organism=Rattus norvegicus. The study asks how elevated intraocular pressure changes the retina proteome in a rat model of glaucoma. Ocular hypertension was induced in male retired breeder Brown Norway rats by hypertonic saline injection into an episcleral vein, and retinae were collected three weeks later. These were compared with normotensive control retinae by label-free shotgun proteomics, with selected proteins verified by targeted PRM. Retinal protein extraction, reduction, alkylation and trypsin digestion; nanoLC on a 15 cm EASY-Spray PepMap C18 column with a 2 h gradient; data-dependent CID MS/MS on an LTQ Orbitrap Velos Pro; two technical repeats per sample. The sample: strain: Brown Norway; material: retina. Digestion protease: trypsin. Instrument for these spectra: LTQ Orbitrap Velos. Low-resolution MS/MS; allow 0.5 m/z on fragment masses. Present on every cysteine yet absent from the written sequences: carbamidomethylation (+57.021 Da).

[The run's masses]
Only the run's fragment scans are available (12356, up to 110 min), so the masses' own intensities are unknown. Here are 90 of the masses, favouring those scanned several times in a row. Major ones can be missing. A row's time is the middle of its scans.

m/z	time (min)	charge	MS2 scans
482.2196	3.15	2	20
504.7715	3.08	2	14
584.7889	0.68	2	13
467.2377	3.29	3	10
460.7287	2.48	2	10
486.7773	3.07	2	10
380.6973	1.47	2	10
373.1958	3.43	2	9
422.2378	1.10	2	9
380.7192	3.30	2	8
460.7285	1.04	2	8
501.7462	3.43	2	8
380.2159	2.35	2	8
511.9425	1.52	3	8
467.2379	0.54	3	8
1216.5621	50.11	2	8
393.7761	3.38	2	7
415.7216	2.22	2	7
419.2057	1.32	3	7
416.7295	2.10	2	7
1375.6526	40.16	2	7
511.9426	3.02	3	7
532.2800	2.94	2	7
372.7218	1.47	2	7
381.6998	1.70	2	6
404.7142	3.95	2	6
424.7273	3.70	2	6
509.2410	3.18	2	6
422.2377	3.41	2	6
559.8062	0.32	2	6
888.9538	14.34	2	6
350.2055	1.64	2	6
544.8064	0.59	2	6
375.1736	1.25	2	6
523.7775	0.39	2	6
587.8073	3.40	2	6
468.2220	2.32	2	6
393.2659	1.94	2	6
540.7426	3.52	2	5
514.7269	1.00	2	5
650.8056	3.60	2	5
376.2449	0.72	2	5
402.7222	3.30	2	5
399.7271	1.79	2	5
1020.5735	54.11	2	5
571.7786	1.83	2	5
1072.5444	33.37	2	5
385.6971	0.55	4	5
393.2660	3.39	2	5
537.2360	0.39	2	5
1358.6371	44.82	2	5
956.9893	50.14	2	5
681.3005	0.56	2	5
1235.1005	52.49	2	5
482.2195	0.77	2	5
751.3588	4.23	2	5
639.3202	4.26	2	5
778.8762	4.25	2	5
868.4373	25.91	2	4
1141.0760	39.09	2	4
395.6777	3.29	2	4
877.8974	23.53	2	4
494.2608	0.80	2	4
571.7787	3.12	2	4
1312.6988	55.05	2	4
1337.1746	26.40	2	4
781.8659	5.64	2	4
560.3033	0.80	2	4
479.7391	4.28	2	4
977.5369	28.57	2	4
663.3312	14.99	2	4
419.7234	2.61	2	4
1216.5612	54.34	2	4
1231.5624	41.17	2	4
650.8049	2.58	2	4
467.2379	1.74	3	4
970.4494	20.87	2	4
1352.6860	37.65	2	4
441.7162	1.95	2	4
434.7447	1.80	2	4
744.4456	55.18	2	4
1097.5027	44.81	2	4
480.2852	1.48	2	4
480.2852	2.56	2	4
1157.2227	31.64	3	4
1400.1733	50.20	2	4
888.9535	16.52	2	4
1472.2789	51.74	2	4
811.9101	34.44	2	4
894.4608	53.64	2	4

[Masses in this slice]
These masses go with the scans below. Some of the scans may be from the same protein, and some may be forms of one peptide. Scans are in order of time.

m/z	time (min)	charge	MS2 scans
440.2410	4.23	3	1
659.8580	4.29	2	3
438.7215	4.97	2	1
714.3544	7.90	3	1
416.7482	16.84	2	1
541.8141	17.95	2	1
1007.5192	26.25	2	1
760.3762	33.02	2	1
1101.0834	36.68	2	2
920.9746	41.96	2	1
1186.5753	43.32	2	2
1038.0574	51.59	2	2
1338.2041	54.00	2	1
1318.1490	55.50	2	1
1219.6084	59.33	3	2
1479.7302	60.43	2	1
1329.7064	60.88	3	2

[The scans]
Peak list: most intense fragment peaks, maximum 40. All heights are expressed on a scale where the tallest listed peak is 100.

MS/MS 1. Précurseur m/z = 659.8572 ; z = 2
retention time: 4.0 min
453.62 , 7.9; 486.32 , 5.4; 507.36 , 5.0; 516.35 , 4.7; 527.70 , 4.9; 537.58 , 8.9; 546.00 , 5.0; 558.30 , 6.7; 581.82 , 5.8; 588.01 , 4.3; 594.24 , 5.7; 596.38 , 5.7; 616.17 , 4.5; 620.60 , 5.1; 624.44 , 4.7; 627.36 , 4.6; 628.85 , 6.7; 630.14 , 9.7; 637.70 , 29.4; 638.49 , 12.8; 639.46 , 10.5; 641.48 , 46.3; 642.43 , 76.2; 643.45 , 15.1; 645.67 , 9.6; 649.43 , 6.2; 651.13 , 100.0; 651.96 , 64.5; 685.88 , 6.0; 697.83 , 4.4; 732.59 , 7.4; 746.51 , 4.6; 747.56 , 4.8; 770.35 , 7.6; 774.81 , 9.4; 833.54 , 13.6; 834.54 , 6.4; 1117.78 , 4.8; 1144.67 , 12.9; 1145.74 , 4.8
Sequences that fit: no reliable match

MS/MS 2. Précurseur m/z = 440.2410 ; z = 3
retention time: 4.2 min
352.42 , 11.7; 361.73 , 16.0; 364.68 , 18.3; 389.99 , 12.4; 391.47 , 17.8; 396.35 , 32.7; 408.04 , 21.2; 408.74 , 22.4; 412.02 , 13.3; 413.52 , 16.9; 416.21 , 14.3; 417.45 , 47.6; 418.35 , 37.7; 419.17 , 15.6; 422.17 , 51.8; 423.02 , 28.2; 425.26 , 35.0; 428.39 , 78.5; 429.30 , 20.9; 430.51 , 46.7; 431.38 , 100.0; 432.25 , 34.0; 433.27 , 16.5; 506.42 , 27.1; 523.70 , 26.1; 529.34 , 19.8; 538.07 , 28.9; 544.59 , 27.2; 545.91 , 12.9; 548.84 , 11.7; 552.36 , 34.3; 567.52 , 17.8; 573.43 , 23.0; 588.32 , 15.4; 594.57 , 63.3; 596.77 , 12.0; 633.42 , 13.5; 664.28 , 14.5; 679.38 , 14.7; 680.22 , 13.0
Sequences that fit:
- RATTSASASPTLR, probability 55%
Interpreted peaks:
352.42 , 11.7 (?); 361.73 , 16.0 (?); 364.68 , 18.3 (?); 389.99 , 12.4 (?); 391.47 , 17.8 (?); 396.35 , 32.7 (?); 408.04 , 21.2 (?); 408.74 , 22.4 (?); 412.02 , 13.3 (?); 413.52 , 16.9 (?); 416.21 , 14.3 (?); 417.45 , 47.6 (b9^2); 418.35 , 37.7 (?); 419.17 , 15.6 (?); 422.17 , 51.8 (?); 423.02 , 28.2 (?); 425.26 , 35.0 (?); 428.39 , 78.5 (?); 429.30 , 20.9 (?); 430.51 , 46.7 (?); 431.38 , 100.0 (?); 432.25 , 34.0 (?); 433.27 , 16.5 (?); 506.42 , 27.1 (?); 523.70 , 26.1 (?); 529.34 , 19.8 (?); 538.07 , 28.9 (?); 544.59 , 27.2 (?); 545.91 , 12.9 (?); 548.84 , 11.7 (?); 552.36 , 34.3 (?); 567.52 , 17.8 (?); 573.43 , 23.0 (y5); 588.32 , 15.4 (b6); 594.57 , 63.3 (?); 596.77 , 12.0 (?); 633.42 , 13.5 (?); 664.28 , 14.5 (?); 679.38 , 14.7 (?); 680.22 , 13.0 (?)

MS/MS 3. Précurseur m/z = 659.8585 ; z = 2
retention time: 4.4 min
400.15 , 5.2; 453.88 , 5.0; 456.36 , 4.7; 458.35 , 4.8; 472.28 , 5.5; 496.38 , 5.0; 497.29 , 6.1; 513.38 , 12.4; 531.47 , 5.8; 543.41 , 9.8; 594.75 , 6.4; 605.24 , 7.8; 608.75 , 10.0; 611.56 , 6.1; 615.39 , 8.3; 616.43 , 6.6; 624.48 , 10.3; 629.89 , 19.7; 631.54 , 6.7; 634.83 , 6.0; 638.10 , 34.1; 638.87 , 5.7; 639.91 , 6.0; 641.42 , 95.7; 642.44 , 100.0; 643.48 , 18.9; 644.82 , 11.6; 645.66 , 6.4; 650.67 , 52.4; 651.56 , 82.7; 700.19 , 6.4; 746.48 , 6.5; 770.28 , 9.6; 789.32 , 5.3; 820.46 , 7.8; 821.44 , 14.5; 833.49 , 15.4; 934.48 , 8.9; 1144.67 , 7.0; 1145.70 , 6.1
Sequences that fit: no confident match

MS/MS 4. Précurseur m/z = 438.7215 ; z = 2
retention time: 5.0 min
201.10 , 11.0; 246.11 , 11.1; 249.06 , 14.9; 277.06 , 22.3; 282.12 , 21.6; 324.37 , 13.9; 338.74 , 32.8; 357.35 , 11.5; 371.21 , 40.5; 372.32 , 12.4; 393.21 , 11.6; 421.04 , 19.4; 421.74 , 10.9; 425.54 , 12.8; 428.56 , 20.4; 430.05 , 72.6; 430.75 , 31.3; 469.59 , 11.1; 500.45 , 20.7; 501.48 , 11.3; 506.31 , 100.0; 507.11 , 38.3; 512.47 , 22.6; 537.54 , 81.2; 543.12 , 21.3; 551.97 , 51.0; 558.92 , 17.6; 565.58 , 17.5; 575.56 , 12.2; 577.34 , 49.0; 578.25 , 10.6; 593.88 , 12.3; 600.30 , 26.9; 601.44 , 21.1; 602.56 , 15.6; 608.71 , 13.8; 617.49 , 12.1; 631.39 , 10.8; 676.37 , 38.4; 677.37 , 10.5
Sequences that fit:
- LSVAGNCR, probability 70%
Interpreted peaks:
201.10 , 11.0 (b2); 246.11 , 11.1 (?); 249.06 , 14.9 (?); 277.06 , 22.3 (?); 282.12 , 21.6 (?); 324.37 , 13.9 (?); 338.74 , 32.8 (y6^2); 357.35 , 11.5 (?); 371.21 , 40.5 (b4); 372.32 , 12.4 (b4 isotope); 393.21 , 11.6 (?); 421.04 , 19.4 (?); 421.74 , 10.9 (?); 425.54 , 12.8 (?); 428.56 , 20.4 (?); 430.05 , 72.6 (prec-H2O^2); 430.75 , 31.3 (?); 469.59 , 11.1 (?); 500.45 , 20.7 (?); 501.48 , 11.3 (?); 506.31 , 100.0 (y4); 507.11 , 38.3 (y4 isotope); 512.47 , 22.6 (?); 537.54 , 81.2 (?); 543.12 , 21.3 (?); 551.97 , 51.0 (?); 558.92 , 17.6 (?); 565.58 , 17.5 (?); 575.56 , 12.2 (?); 577.34 , 49.0 (y5); 578.25 , 10.6 (y5 isotope); 593.88 , 12.3 (?); 600.30 , 26.9 (?); 601.44 , 21.1 (?); 602.56 , 15.6 (?); 608.71 , 13.8 (?); 617.49 , 12.1 (?); 631.39 , 10.8 (?); 676.37 , 38.4 (y6); 677.37 , 10.5 (y6 isotope)

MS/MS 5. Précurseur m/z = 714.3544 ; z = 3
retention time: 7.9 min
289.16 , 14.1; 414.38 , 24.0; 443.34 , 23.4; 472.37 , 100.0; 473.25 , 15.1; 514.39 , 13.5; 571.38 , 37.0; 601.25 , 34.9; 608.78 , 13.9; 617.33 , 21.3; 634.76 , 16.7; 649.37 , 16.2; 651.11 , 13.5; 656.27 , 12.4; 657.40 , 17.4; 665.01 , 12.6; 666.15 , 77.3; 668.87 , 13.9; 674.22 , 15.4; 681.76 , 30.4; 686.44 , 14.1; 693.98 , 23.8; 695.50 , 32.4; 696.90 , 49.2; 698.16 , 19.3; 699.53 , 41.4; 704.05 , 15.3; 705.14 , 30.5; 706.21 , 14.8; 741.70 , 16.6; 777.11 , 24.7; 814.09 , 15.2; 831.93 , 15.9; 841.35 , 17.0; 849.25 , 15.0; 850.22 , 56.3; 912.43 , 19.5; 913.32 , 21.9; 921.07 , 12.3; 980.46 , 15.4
Sequences that fit:
- GKGTVAAASSGAAGGGGGGAGAGAPGGGR, probability 90%
Interpreted peaks:
289.16 , 14.1 (y3); 414.38 , 24.0 (y11^2); 443.34 , 23.4 (y5 or b5); 472.37 , 100.0 (?); 473.25 , 15.1 (?); 514.39 , 13.5 (y6 or b6); 571.38 , 37.0 (y7); 601.25 , 34.9 (b16^2); 608.78 , 13.9 (?); 617.33 , 21.3 (?); 634.76 , 16.7 (?); 649.37 , 16.2 (?); 651.11 , 13.5 (?); 656.27 , 12.4 (b8 or y19^2); 657.40 , 17.4 (?); 665.01 , 12.6 (?); 666.15 , 77.3 (?); 668.87 , 13.9 (?); 674.22 , 15.4 (?); 681.76 , 30.4 (?); 686.44 , 14.1 (b19^2); 693.98 , 23.8 (?); 695.50 , 32.4 (y28^3); 696.90 , 49.2 (?); 698.16 , 19.3 (?); 699.53 , 41.4 (y9); 704.05 , 15.3 (?); 705.14 , 30.5 (?); 706.21 , 14.8 (?); 741.70 , 16.6 (?); 777.11 , 24.7 (b22-H2O^2); 814.09 , 15.2 (?); 831.93 , 15.9 (?); 841.35 , 17.0 (?); 849.25 , 15.0 (?); 850.22 , 56.3 (y24^2 or b24^2); 912.43 , 19.5 (?); 913.32 , 21.9 (?); 921.07 , 12.3 (?); 980.46 , 15.4 (?)

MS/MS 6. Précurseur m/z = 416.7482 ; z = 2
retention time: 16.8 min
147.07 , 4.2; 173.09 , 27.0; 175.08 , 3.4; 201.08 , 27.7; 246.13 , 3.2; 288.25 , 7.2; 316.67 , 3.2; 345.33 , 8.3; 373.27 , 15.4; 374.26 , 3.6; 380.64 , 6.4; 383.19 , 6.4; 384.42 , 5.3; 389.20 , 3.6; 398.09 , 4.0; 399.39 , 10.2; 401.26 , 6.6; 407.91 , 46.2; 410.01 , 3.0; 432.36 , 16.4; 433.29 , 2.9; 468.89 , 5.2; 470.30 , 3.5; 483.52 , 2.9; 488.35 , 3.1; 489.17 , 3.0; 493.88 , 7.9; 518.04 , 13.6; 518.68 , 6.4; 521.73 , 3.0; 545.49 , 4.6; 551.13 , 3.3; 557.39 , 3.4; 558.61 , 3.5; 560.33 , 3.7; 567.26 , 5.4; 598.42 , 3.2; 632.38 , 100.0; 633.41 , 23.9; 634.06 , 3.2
Sequences that fit:
- SISISVAR, probability 98%
Interpreted peaks:
147.07 , 4.2 (?); 173.09 , 27.0 (a2); 175.08 , 3.4 (y1); 201.08 , 27.7 (b2); 246.13 , 3.2 (y2); 288.25 , 7.2 (b3); 316.67 , 3.2 (?); 345.33 , 8.3 (y3); 373.27 , 15.4 (y7^2 or a4); 374.26 , 3.6 (?); 380.64 , 6.4 (?); 383.19 , 6.4 (?); 384.42 , 5.3 (?); 389.20 , 3.6 (?); 398.09 , 4.0 (?); 399.39 , 10.2 (?); 401.26 , 6.6 (b4); 407.91 , 46.2 (prec-H2O^2); 410.01 , 3.0 (?); 432.36 , 16.4 (y4); 433.29 , 2.9 (y4 isotope); 468.89 , 5.2 (?); 470.30 , 3.5 (b5-H2O); 483.52 , 2.9 (?); 488.35 , 3.1 (b5); 489.17 , 3.0 (?); 493.88 , 7.9 (?); 518.04 , 13.6 (?); 518.68 , 6.4 (?); 521.73 , 3.0 (?); 545.49 , 4.6 (y5); 551.13 , 3.3 (?); 557.39 , 3.4 (?); 558.61 , 3.5 (?); 560.33 , 3.7 (?); 567.26 , 5.4 (?); 598.42 , 3.2 (?); 632.38 , 100.0 (y6); 633.41 , 23.9 (y6 isotope); 634.06 , 3.2 (?)

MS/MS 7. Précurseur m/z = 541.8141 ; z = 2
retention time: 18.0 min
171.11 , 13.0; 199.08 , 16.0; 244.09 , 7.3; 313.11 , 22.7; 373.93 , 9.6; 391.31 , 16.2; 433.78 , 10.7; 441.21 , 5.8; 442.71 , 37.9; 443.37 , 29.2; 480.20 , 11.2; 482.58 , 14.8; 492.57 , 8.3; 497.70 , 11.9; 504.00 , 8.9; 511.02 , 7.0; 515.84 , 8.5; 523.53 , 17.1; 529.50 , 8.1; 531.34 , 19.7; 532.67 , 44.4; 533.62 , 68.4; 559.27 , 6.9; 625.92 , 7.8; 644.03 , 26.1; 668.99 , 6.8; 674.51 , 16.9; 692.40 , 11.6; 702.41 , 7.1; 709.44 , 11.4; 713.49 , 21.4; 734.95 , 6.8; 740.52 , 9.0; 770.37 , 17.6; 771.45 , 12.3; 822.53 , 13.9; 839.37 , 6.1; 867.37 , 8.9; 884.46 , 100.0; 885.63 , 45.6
Sequences that fit:
- VVNGPEILNK, probability 99%
Interpreted peaks:
171.11 , 13.0 (a2); 199.08 , 16.0 (b2); 244.09 , 7.3 (y2-NH3); 313.11 , 22.7 (b3); 373.93 , 9.6 (?); 391.31 , 16.2 (?); 433.78 , 10.7 (?); 441.21 , 5.8 (?); 442.71 , 37.9 (y8^2); 443.37 , 29.2 (?); 480.20 , 11.2 (?); 482.58 , 14.8 (?); 492.57 , 8.3 (y9^2); 497.70 , 11.9 (?); 504.00 , 8.9 (?); 511.02 , 7.0 (?); 515.84 , 8.5 (?); 523.53 , 17.1 (?); 529.50 , 8.1 (?); 531.34 , 19.7 (?); 532.67 , 44.4 (prec-H2O^2); 533.62 , 68.4 (prec-NH3^2); 559.27 , 6.9 (?); 625.92 , 7.8 (?); 644.03 , 26.1 (?); 668.99 , 6.8 (?); 674.51 , 16.9 (?); 692.40 , 11.6 (b7-NH3); 702.41 , 7.1 (?); 709.44 , 11.4 (b7); 713.49 , 21.4 (y6); 734.95 , 6.8 (?); 740.52 , 9.0 (?); 770.37 , 17.6 (y7); 771.45 , 12.3 (?); 822.53 , 13.9 (b8); 839.37 , 6.1 (?); 867.37 , 8.9 (y8-NH3); 884.46 , 100.0 (y8); 885.63 , 45.6 (y8 isotope)

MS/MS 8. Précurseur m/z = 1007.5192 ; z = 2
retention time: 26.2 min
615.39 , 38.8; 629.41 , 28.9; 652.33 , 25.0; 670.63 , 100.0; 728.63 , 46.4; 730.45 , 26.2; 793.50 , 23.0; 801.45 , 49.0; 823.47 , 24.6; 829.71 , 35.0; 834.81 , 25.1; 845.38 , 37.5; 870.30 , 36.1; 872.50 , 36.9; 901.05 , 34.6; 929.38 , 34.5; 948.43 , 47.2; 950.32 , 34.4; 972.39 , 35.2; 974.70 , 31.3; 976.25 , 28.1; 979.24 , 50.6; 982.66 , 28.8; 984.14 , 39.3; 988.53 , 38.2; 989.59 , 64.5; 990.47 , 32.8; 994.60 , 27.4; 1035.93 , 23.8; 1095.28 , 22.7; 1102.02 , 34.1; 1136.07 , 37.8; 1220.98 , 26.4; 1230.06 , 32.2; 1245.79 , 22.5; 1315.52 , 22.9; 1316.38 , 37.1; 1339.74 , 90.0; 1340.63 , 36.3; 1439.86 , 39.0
Sequences that fit:
- DIEAMDPSILKGEPASGKR, probability 90%
Interpreted peaks:
615.39 , 38.8 (y6); 629.41 , 28.9 (?); 652.33 , 25.0 (?); 670.63 , 100.0 (y13^2); 728.63 , 46.4 (?); 730.45 , 26.2 (?); 793.50 , 23.0 (y15^2); 801.45 , 49.0 (y8); 823.47 , 24.6 (?); 829.71 , 35.0 (?); 834.81 , 25.1 (?); 845.38 , 37.5 (?); 870.30 , 36.1 (?); 872.50 , 36.9 (?); 901.05 , 34.6 (?); 929.38 , 34.5 (y9); 948.43 , 47.2 (?); 950.32 , 34.4 (y18^2); 972.39 , 35.2 (b9); 974.70 , 31.3 (?); 976.25 , 28.1 (?); 979.24 , 50.6 (?); 982.66 , 28.8 (?); 984.14 , 39.3 (?); 988.53 , 38.2 (?); 989.59 , 64.5 (?); 990.47 , 32.8 (?); 994.60 , 27.4 (?); 1035.93 , 23.8 (?); 1095.28 , 22.7 (?); 1102.02 , 34.1 (?); 1136.07 , 37.8 (?); 1220.98 , 26.4 (?); 1230.06 , 32.2 (?); 1245.79 , 22.5 (?); 1315.52 , 22.9 (?); 1316.38 , 37.1 (?); 1339.74 , 90.0 (y13); 1340.63 , 36.3 (y13 isotope); 1439.86 , 39.0 (?)

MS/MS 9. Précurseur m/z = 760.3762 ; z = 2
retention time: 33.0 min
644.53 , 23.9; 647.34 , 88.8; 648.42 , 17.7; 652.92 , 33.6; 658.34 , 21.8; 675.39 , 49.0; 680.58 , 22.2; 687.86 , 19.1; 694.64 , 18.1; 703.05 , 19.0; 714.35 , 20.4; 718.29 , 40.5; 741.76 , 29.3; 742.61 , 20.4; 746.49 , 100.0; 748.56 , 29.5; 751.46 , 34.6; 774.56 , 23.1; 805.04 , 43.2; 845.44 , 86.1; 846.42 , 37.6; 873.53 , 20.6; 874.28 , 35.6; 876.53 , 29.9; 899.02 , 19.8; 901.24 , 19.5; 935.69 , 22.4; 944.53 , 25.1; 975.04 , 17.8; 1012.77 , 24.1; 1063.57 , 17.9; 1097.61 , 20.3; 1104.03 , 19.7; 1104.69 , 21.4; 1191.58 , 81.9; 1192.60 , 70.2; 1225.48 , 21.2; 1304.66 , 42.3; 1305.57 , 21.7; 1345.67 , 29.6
Sequences that fit:
- SQLSCVVVDDIER, probability 99%
Interpreted peaks:
644.53 , 23.9 (?); 647.34 , 88.8 (y5); 648.42 , 17.7 (y5 isotope); 652.92 , 33.6 (y11^2); 658.34 , 21.8 (b6-NH3); 675.39 , 49.0 (b6); 680.58 , 22.2 (?); 687.86 , 19.1 (?); 694.64 , 18.1 (?); 703.05 , 19.0 (?); 714.35 , 20.4 (?); 718.29 , 40.5 (?); 741.76 , 29.3 (?); 742.61 , 20.4 (?); 746.49 , 100.0 (y6); 748.56 , 29.5 (?); 751.46 , 34.6 (prec-H2O^2); 774.56 , 23.1 (b7); 805.04 , 43.2 (?); 845.44 , 86.1 (y7); 846.42 , 37.6 (y7 isotope); 873.53 , 20.6 (b8); 874.28 , 35.6 (?); 876.53 , 29.9 (?); 899.02 , 19.8 (?); 901.24 , 19.5 (?); 935.69 , 22.4 (?); 944.53 , 25.1 (y8); 975.04 , 17.8 (?); 1012.77 , 24.1 (?); 1063.57 , 17.9 (?); 1097.61 , 20.3 (?); 1104.03 , 19.7 (?); 1104.69 , 21.4 (y9); 1191.58 , 81.9 (y10); 1192.60 , 70.2 (y10 isotope); 1225.48 , 21.2 (?); 1304.66 , 42.3 (y11); 1305.57 , 21.7 (y11 isotope); 1345.67 , 29.6 (b12)

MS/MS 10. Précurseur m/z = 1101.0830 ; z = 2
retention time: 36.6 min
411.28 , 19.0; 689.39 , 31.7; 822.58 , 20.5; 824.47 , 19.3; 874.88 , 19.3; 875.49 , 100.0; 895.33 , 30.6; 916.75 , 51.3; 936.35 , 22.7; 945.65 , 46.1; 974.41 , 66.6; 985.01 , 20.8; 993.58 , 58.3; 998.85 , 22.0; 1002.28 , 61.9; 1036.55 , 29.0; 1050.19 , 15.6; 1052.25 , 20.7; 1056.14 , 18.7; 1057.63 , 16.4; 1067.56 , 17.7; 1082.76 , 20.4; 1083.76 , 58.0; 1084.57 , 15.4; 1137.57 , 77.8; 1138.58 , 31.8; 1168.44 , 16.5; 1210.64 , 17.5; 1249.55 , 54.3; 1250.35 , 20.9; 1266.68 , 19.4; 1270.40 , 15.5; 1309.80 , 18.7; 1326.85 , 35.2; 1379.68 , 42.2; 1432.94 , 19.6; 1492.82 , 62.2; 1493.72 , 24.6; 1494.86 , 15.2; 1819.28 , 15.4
Sequences that fit:
- VVNGPEILNKYVGESEANIR, probability 90%
Interpreted peaks:
411.28 , 19.0 (?); 689.39 , 31.7 (y6); 822.58 , 20.5 (b8); 824.47 , 19.3 (?); 874.88 , 19.3 (?); 875.49 , 100.0 (y8); 895.33 , 30.6 (?); 916.75 , 51.3 (y16^2); 936.35 , 22.7 (?); 945.65 , 46.1 (?); 974.41 , 66.6 (y9); 985.01 , 20.8 (?); 993.58 , 58.3 (?); 998.85 , 22.0 (?); 1002.28 , 61.9 (y18^2); 1036.55 , 29.0 (?); 1050.19 , 15.6 (?); 1052.25 , 20.7 (?); 1056.14 , 18.7 (?); 1057.63 , 16.4 (?); 1067.56 , 17.7 (?); 1082.76 , 20.4 (?); 1083.76 , 58.0 (?); 1084.57 , 15.4 (?); 1137.57 , 77.8 (y10); 1138.58 , 31.8 (y10 isotope); 1168.44 , 16.5 (?); 1210.64 , 17.5 (b11-NH3); 1249.55 , 54.3 (?); 1250.35 , 20.9 (?); 1266.68 , 19.4 (?); 1270.40 , 15.5 (?); 1309.80 , 18.7 (b12-NH3); 1326.85 , 35.2 (b12); 1379.68 , 42.2 (y12); 1432.94 , 19.6 (?); 1492.82 , 62.2 (y13); 1493.72 , 24.6 (y13 isotope); 1494.86 , 15.2 (?); 1819.28 , 15.4 (?)

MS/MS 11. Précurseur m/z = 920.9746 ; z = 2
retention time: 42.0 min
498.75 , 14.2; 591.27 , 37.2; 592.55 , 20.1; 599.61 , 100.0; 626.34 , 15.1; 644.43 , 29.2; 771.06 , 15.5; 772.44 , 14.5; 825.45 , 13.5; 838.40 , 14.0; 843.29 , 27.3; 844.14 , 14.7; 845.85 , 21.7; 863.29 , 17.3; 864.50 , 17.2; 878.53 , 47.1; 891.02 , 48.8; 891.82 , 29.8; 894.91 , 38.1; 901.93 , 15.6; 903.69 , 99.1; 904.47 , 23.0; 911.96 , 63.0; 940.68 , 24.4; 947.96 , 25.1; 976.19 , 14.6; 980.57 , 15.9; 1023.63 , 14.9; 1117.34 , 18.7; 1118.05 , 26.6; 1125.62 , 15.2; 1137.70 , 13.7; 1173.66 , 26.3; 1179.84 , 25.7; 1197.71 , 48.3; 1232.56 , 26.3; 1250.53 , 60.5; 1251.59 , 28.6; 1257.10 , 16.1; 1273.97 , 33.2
Sequences that fit:
- MGIGGLDKEFSDIFRR, probability 90%
Interpreted peaks:
498.75 , 14.2 (?); 591.27 , 37.2 (y4); 592.55 , 20.1 (?); 599.61 , 100.0 (y9^2); 626.34 , 15.1 (b7-H2O); 644.43 , 29.2 (b7); 771.06 , 15.5 (?); 772.44 , 14.5 (b8); 825.45 , 13.5 (?); 838.40 , 14.0 (?); 843.29 , 27.3 (?); 844.14 , 14.7 (?); 845.85 , 21.7 (?); 863.29 , 17.3 (?); 864.50 , 17.2 (?); 878.53 , 47.1 (?); 891.02 , 48.8 (?); 891.82 , 29.8 (?); 894.91 , 38.1 (?); 901.93 , 15.6 (?); 903.69 , 99.1 (?); 904.47 , 23.0 (?); 911.96 , 63.0 (prec-H2O^2); 940.68 , 24.4 (y7); 947.96 , 25.1 (?); 976.19 , 14.6 (?); 980.57 , 15.9 (?); 1023.63 , 14.9 (?); 1117.34 , 18.7 (?); 1118.05 , 26.6 (?); 1125.62 , 15.2 (?); 1137.70 , 13.7 (?); 1173.66 , 26.3 (?); 1179.84 , 25.7 (?); 1197.71 , 48.3 (y9); 1232.56 , 26.3 (b12-H2O); 1250.53 , 60.5 (b12); 1251.59 , 28.6 (b12 isotope); 1257.10 , 16.1 (?); 1273.97 , 33.2 (?)

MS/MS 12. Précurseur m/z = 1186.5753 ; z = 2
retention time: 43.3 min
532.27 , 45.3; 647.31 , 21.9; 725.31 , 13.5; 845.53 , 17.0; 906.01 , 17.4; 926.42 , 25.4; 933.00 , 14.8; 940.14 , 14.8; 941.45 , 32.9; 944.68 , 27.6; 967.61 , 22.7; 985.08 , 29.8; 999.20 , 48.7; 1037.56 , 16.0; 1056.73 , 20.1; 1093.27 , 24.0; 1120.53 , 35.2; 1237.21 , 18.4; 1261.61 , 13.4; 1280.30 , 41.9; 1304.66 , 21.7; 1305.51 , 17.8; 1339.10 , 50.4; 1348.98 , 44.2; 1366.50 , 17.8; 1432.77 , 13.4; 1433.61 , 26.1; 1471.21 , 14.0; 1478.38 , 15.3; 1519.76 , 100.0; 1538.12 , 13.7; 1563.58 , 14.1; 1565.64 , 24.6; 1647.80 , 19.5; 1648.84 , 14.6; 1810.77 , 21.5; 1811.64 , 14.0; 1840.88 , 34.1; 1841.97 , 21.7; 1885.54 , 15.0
Relative to scan 9, the neutral mass is about 852.40 Da heavier. Recurring here: that scan's y5, y7, y8 and y11.
Sequences that fit:
- IFDDAYKSQLSCVVVDDIER, probability 99%
Interpreted peaks:
532.27 , 45.3 (y4); 647.31 , 21.9 (y5); 725.31 , 13.5 (b6); 845.53 , 17.0 (y7); 906.01 , 17.4 (y15^2); 926.42 , 25.4 (y8-H2O); 933.00 , 14.8 (?); 940.14 , 14.8 (?); 941.45 , 32.9 (y16^2); 944.68 , 27.6 (y8); 967.61 , 22.7 (?); 985.08 , 29.8 (?); 999.20 , 48.7 (y17^2); 1037.56 , 16.0 (?); 1056.73 , 20.1 (y18^2); 1093.27 , 24.0 (?); 1120.53 , 35.2 (?); 1237.21 , 18.4 (?); 1261.61 , 13.4 (?); 1280.30 , 41.9 (?); 1304.66 , 21.7 (y11); 1305.51 , 17.8 (y11 isotope); 1339.10 , 50.4 (?); 1348.98 , 44.2 (?); 1366.50 , 17.8 (?); 1432.77 , 13.4 (y12); 1433.61 , 26.1 (?); 1471.21 , 14.0 (?); 1478.38 , 15.3 (?); 1519.76 , 100.0 (y13); 1538.12 , 13.7 (?); 1563.58 , 14.1 (?); 1565.64 , 24.6 (?); 1647.80 , 19.5 (y14); 1648.84 , 14.6 (y14 isotope); 1810.77 , 21.5 (y15); 1811.64 , 14.0 (y15 isotope); 1840.88 , 34.1 (b16); 1841.97 , 21.7 (b16 isotope); 1885.54 , 15.0 (?)

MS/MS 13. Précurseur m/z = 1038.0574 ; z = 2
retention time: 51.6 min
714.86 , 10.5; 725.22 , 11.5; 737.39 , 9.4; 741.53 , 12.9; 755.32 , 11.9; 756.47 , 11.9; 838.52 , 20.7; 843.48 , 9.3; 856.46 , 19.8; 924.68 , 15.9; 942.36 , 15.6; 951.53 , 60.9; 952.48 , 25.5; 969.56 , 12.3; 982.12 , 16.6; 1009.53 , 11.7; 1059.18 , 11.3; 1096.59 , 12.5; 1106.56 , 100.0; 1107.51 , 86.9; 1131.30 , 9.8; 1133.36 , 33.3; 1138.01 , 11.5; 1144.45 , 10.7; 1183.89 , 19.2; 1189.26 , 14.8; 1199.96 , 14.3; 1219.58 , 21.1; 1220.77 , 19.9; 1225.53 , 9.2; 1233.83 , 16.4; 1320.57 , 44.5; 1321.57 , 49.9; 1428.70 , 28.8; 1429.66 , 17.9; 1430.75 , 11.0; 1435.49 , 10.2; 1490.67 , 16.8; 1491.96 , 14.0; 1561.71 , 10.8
Sequences that fit:
- ALSEIAGITLPYDTLDQVR, probability 90%
Interpreted peaks:
714.86 , 10.5 (?); 725.22 , 11.5 (?); 737.39 , 9.4 (b8-H2O); 741.53 , 12.9 (?); 755.32 , 11.9 (b8); 756.47 , 11.9 (?); 838.52 , 20.7 (?); 843.48 , 9.3 (?); 856.46 , 19.8 (b9); 924.68 , 15.9 (?); 942.36 , 15.6 (?); 951.53 , 60.9 (b10-H2O); 952.48 , 25.5 (b10-H2O isotope); 969.56 , 12.3 (b10); 982.12 , 16.6 (?); 1009.53 , 11.7 (y8); 1059.18 , 11.3 (?); 1096.59 , 12.5 (?); 1106.56 , 100.0 (y9); 1107.51 , 86.9 (y9 isotope); 1131.30 , 9.8 (?); 1133.36 , 33.3 (?); 1138.01 , 11.5 (?); 1144.45 , 10.7 (?); 1183.89 , 19.2 (?); 1189.26 , 14.8 (?); 1199.96 , 14.3 (?); 1219.58 , 21.1 (y10); 1220.77 , 19.9 (y10 isotope); 1225.53 , 9.2 (?); 1233.83 , 16.4 (?); 1320.57 , 44.5 (y11); 1321.57 , 49.9 (?); 1428.70 , 28.8 (?); 1429.66 , 17.9 (?); 1430.75 , 11.0 (?); 1435.49 , 10.2 (?); 1490.67 , 16.8 (y13); 1491.96 , 14.0 (?); 1561.71 , 10.8 (y14)

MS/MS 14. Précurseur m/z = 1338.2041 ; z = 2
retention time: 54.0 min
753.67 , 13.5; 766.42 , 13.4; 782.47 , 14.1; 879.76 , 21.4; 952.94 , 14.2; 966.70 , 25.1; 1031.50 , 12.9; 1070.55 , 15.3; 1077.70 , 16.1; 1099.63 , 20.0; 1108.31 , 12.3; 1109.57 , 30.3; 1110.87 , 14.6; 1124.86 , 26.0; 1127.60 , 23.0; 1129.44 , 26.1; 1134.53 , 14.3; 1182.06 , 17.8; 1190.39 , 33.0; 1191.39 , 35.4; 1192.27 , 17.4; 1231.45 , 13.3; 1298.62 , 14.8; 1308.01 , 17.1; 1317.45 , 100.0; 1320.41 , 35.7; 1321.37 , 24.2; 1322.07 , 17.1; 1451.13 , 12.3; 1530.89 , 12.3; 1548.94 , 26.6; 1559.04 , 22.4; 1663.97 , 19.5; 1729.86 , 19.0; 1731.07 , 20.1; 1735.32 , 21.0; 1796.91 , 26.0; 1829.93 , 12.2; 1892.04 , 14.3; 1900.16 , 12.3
Sequences that fit:
- KPALPYTPGSDVAGIIESVGDGVSAFK, probability 90%
Interpreted peaks:
753.67 , 13.5 (b7-H2O); 766.42 , 13.4 (?); 782.47 , 14.1 (?); 879.76 , 21.4 (y9); 952.94 , 14.2 (?); 966.70 , 25.1 (y10); 1031.50 , 12.9 (?); 1070.55 , 15.3 (?); 1077.70 , 16.1 (y11-H2O); 1099.63 , 20.0 (a11); 1108.31 , 12.3 (?); 1109.57 , 30.3 (b11-H2O); 1110.87 , 14.6 (?); 1124.86 , 26.0 (y23-H2O^2); 1127.60 , 23.0 (b11); 1129.44 , 26.1 (?); 1134.53 , 14.3 (?); 1182.06 , 17.8 (?); 1190.39 , 33.0 (y24^2); 1191.39 , 35.4 (?); 1192.27 , 17.4 (?); 1231.45 , 13.3 (?); 1298.62 , 14.8 (?); 1308.01 , 17.1 (?); 1317.45 , 100.0 (?); 1320.41 , 35.7 (?); 1321.37 , 24.2 (?); 1322.07 , 17.1 (?); 1451.13 , 12.3 (?); 1530.89 , 12.3 (y16-H2O); 1548.94 , 26.6 (y16); 1559.04 , 22.4 (?); 1663.97 , 19.5 (y17); 1729.86 , 19.0 (?); 1731.07 , 20.1 (?); 1735.32 , 21.0 (?); 1796.91 , 26.0 (b18); 1829.93 , 12.2 (?); 1892.04 , 14.3 (?); 1900.16 , 12.3 (?)

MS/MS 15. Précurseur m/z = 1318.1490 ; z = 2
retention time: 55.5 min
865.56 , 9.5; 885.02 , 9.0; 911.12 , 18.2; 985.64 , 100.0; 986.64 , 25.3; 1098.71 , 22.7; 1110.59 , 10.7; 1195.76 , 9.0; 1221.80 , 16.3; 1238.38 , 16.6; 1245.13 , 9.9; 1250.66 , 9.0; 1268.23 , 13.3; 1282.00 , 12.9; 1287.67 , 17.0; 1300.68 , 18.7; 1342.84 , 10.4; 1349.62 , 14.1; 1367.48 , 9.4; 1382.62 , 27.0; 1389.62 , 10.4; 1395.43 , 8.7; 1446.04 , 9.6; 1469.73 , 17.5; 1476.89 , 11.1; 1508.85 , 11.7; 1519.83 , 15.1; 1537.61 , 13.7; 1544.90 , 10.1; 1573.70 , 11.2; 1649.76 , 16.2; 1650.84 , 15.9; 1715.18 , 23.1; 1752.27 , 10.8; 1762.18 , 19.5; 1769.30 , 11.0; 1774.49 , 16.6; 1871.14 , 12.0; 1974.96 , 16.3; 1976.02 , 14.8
Sequences that fit:
- QLFALSCAAEEQ[Deamidated]GMLPEDLSGVIR, probability 40%
- Q[Deamidated]LFALSCAAEEQGMLPEDLSGVIR, probability 10%
Interpreted peaks for the first candidate:
865.56 , 9.5 (?); 885.02 , 9.0 (?); 911.12 , 18.2 (?); 985.64 , 100.0 (y9); 986.64 , 25.3 (y9 isotope); 1098.71 , 22.7 (y10); 1110.59 , 10.7 (?); 1195.76 , 9.0 (?); 1221.80 , 16.3 (?); 1238.38 , 16.6 (?); 1245.13 , 9.9 (?); 1250.66 , 9.0 (?); 1268.23 , 13.3 (?); 1282.00 , 12.9 (?); 1287.67 , 17.0 (?); 1300.68 , 18.7 (?); 1342.84 , 10.4 (?); 1349.62 , 14.1 (b12); 1367.48 , 9.4 (?); 1382.62 , 27.0 (?); 1389.62 , 10.4 (b13-NH3); 1395.43 , 8.7 (?); 1446.04 , 9.6 (?); 1469.73 , 17.5 (?); 1476.89 , 11.1 (?); 1508.85 , 11.7 (?); 1519.83 , 15.1 (b14-H2O); 1537.61 , 13.7 (b14); 1544.90 , 10.1 (y14); 1573.70 , 11.2 (?); 1649.76 , 16.2 (?); 1650.84 , 15.9 (b15); 1715.18 , 23.1 (?); 1752.27 , 10.8 (?); 1762.18 , 19.5 (?); 1769.30 , 11.0 (?); 1774.49 , 16.6 (?); 1871.14 , 12.0 (?); 1974.96 , 16.3 (b18-NH3); 1976.02 , 14.8 (y18)

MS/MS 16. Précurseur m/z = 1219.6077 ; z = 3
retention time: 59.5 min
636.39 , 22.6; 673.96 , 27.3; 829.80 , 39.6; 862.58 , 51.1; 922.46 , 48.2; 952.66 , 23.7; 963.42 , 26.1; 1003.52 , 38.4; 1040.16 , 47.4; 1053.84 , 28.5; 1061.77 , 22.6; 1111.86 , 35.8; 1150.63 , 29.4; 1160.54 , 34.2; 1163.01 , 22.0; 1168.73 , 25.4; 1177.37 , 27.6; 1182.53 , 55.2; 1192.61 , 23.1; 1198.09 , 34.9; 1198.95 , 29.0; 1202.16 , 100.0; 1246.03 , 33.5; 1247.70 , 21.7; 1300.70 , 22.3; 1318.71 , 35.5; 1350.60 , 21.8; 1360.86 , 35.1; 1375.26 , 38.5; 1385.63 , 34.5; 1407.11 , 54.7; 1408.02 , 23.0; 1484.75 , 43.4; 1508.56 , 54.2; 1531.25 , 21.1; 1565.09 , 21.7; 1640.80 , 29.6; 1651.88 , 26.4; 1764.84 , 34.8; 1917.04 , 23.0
Sequences that fit:
- ALTGEGRSVYVVDDASVLGAQDSTVYGDSAGEKALR, probability 60%
Interpreted peaks:
636.39 , 22.6 (?); 673.96 , 27.3 (?); 829.80 , 39.6 (?); 862.58 , 51.1 (?); 922.46 , 48.2 (?); 952.66 , 23.7 (?); 963.42 , 26.1 (?); 1003.52 , 38.4 (y10); 1040.16 , 47.4 (?); 1053.84 , 28.5 (y21-H2O^2 or y21-NH3^2); 1061.77 , 22.6 (?); 1111.86 , 35.8 (?); 1150.63 , 29.4 (?); 1160.54 , 34.2 (?); 1163.01 , 22.0 (?); 1168.73 , 25.4 (?); 1177.37 , 27.6 (?); 1182.53 , 55.2 (?); 1192.61 , 23.1 (?); 1198.09 , 34.9 (?); 1198.95 , 29.0 (?); 1202.16 , 100.0 (?); 1246.03 , 33.5 (b25^2); 1247.70 , 21.7 (y12-H2O); 1300.70 , 22.3 (?); 1318.71 , 35.5 (b26-H2O^2); 1350.60 , 21.8 (?); 1360.86 , 35.1 (?); 1375.26 , 38.5 (?); 1385.63 , 34.5 (?); 1407.11 , 54.7 (?); 1408.02 , 23.0 (?); 1484.75 , 43.4 (?); 1508.56 , 54.2 (?); 1531.25 , 21.1 (?); 1565.09 , 21.7 (y30^2); 1640.80 , 29.6 (b33-H2O^2); 1651.88 , 26.4 (?); 1764.84 , 34.8 (?); 1917.04 , 23.0 (?)

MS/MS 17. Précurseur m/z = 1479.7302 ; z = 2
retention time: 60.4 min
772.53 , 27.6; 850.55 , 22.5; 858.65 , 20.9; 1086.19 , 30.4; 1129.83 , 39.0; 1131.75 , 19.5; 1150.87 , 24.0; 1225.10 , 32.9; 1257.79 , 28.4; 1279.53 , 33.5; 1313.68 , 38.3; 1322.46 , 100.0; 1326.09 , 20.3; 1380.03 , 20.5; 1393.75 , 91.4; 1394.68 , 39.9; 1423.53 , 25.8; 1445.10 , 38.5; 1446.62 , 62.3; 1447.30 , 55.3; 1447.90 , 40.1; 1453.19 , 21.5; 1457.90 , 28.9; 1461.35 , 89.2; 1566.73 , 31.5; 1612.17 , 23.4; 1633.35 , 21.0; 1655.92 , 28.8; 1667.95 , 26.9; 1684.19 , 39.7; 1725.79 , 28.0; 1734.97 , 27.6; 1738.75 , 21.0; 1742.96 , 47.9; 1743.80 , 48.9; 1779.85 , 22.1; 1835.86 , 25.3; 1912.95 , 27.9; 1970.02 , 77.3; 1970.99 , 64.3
Sequences that fit:
- [Acetyl]-ASDEGKLFVGGLSFDTNEQALEQVFSK, probability 90%
Interpreted peaks:
772.53 , 27.6 (?); 850.55 , 22.5 (y7); 858.65 , 20.9 (?); 1086.19 , 30.4 (?); 1129.83 , 39.0 (?); 1131.75 , 19.5 (?); 1150.87 , 24.0 (?); 1225.10 , 32.9 (?); 1257.79 , 28.4 (y23^2); 1279.53 , 33.5 (?); 1313.68 , 38.3 (?); 1322.46 , 100.0 (y24^2); 1326.09 , 20.3 (?); 1380.03 , 20.5 (y25^2); 1393.75 , 91.4 (y12); 1394.68 , 39.9 (y12 isotope); 1423.53 , 25.8 (y26^2); 1445.10 , 38.5 (?); 1446.62 , 62.3 (?); 1447.30 , 55.3 (?); 1447.90 , 40.1 (?); 1453.19 , 21.5 (?); 1457.90 , 28.9 (?); 1461.35 , 89.2 (?); 1566.73 , 31.5 (?); 1612.17 , 23.4 (?); 1633.35 , 21.0 (?); 1655.92 , 28.8 (y14); 1667.95 , 26.9 (?); 1684.19 , 39.7 (?); 1725.79 , 28.0 (y15-NH3); 1734.97 , 27.6 (?); 1738.75 , 21.0 (?); 1742.96 , 47.9 (y15); 1743.80 , 48.9 (y15 isotope); 1779.85 , 22.1 (?); 1835.86 , 25.3 (?); 1912.95 , 27.9 (y17); 1970.02 , 77.3 (y18); 1970.99 , 64.3 (y18 isotope)

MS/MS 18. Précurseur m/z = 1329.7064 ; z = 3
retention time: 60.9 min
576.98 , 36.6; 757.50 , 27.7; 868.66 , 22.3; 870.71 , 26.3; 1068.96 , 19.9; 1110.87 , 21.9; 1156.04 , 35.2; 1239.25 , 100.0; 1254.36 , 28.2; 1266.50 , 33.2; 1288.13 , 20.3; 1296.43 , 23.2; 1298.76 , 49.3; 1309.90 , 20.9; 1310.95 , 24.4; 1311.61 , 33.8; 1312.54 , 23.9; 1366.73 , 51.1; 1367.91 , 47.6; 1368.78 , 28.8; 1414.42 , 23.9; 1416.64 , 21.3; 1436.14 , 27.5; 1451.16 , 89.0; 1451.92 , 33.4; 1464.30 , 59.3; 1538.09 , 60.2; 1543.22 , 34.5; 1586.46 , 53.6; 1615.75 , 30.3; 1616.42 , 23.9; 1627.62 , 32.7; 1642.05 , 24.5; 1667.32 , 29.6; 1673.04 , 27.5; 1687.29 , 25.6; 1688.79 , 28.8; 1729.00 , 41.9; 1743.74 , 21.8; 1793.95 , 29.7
Sequences that fit:
- EEASFELPGLLMQGNPEKYILFLIVMHRSLVGLDK, probability 50%
- SLLGKDVLFLKDCVGSEVENACANPAAGTVILLENLR selected as M+1, probability 20%
Interpreted peaks for the first candidate:
576.98 , 36.6 (?); 757.50 , 27.7 (?); 868.66 , 22.3 (?); 870.71 , 26.3 (?); 1068.96 , 19.9 (?); 1110.87 , 21.9 (?); 1156.04 , 35.2 (?); 1239.25 , 100.0 (?); 1254.36 , 28.2 (b22^2 or y11); 1266.50 , 33.2 (?); 1288.13 , 20.3 (?); 1296.43 , 23.2 (?); 1298.76 , 49.3 (?); 1309.90 , 20.9 (?); 1310.95 , 24.4 (b23^2); 1311.61 , 33.8 (?); 1312.54 , 23.9 (?); 1366.73 , 51.1 (?); 1367.91 , 47.6 (?); 1368.78 , 28.8 (?); 1414.42 , 23.9 (?); 1416.64 , 21.3 (b25^2); 1436.14 , 27.5 (?); 1451.16 , 89.0 (?); 1451.92 , 33.4 (?); 1464.30 , 59.3 (?); 1538.09 , 60.2 (?); 1543.22 , 34.5 (y27^2); 1586.46 , 53.6 (?); 1615.75 , 30.3 (?); 1616.42 , 23.9 (?); 1627.62 , 32.7 (y14); 1642.05 , 24.5 (?); 1667.32 , 29.6 (?); 1673.04 , 27.5 (?); 1687.29 , 25.6 (?); 1688.79 , 28.8 (?); 1729.00 , 41.9 (b30^2); 1743.74 , 21.8 (?); 1793.95 , 29.7 (?)

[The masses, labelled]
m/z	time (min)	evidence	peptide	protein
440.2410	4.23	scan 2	RATTSASASPTLR (uncertain)	Dnajc6, if the peptide is right
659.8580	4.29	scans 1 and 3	unknown	-
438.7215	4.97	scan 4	LSVAGNCR (uncertain)	Ndufs1, if the peptide is right
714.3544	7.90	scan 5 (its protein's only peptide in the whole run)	GKGTVAAASSGAAGGGGGGAGAGAPGGGR	Ints3 (rests on one peptide)
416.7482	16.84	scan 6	SISISVAR	KRT1 of Homo sapiens (or a close relative), a contaminant
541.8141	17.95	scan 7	VVNGPEILNK	Nsf
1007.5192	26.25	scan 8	DIEAMDPSILKGEPASGKR	Nsf
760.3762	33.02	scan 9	SQLSCVVVDDIER	Nsf
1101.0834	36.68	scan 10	VVNGPEILNKYVGESEANIR	Nsf
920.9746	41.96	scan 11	MGIGGLDKEFSDIFRR	Nsf
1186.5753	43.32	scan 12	IFDDAYKSQLSCVVVDDIER	Nsf
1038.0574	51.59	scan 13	ALSEIAGITLPYDTLDQVR	Ndufs1
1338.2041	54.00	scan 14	KPALPYTPGSDVAGIIESVGDGVSAFK	Cryz
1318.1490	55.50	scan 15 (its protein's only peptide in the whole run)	QLFALSCAAEEQ[Deamidated]GMLPEDLSGVIR (only a guess)	Gnai2, if the peptide is right (rests on one peptide)
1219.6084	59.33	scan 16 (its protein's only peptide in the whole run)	ALTGEGRSVYVVDDASVLGAQDSTVYGDSAGEKALR (uncertain)	Kti12, if the peptide is right (rests on one peptide)
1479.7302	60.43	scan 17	[Acetyl]-ASDEGKLFVGGLSFDTNEQALEQVFSK	Cirbp
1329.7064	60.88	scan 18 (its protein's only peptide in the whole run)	EEASFELPGLLMQGNPEKYILFLIVMHRSLVGLDK (only a guess)	Rab11fip2, if the peptide is right (rests on one peptide)

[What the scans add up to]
- Scans 7, 8, 9, 10, 11 and 12: 6 peptides of Vesicle-fusing ATPase (Nsf, Q9QUL6). These scans cover residues 151-169, 218-233, 284-303 and 588-607 of its 744 residues.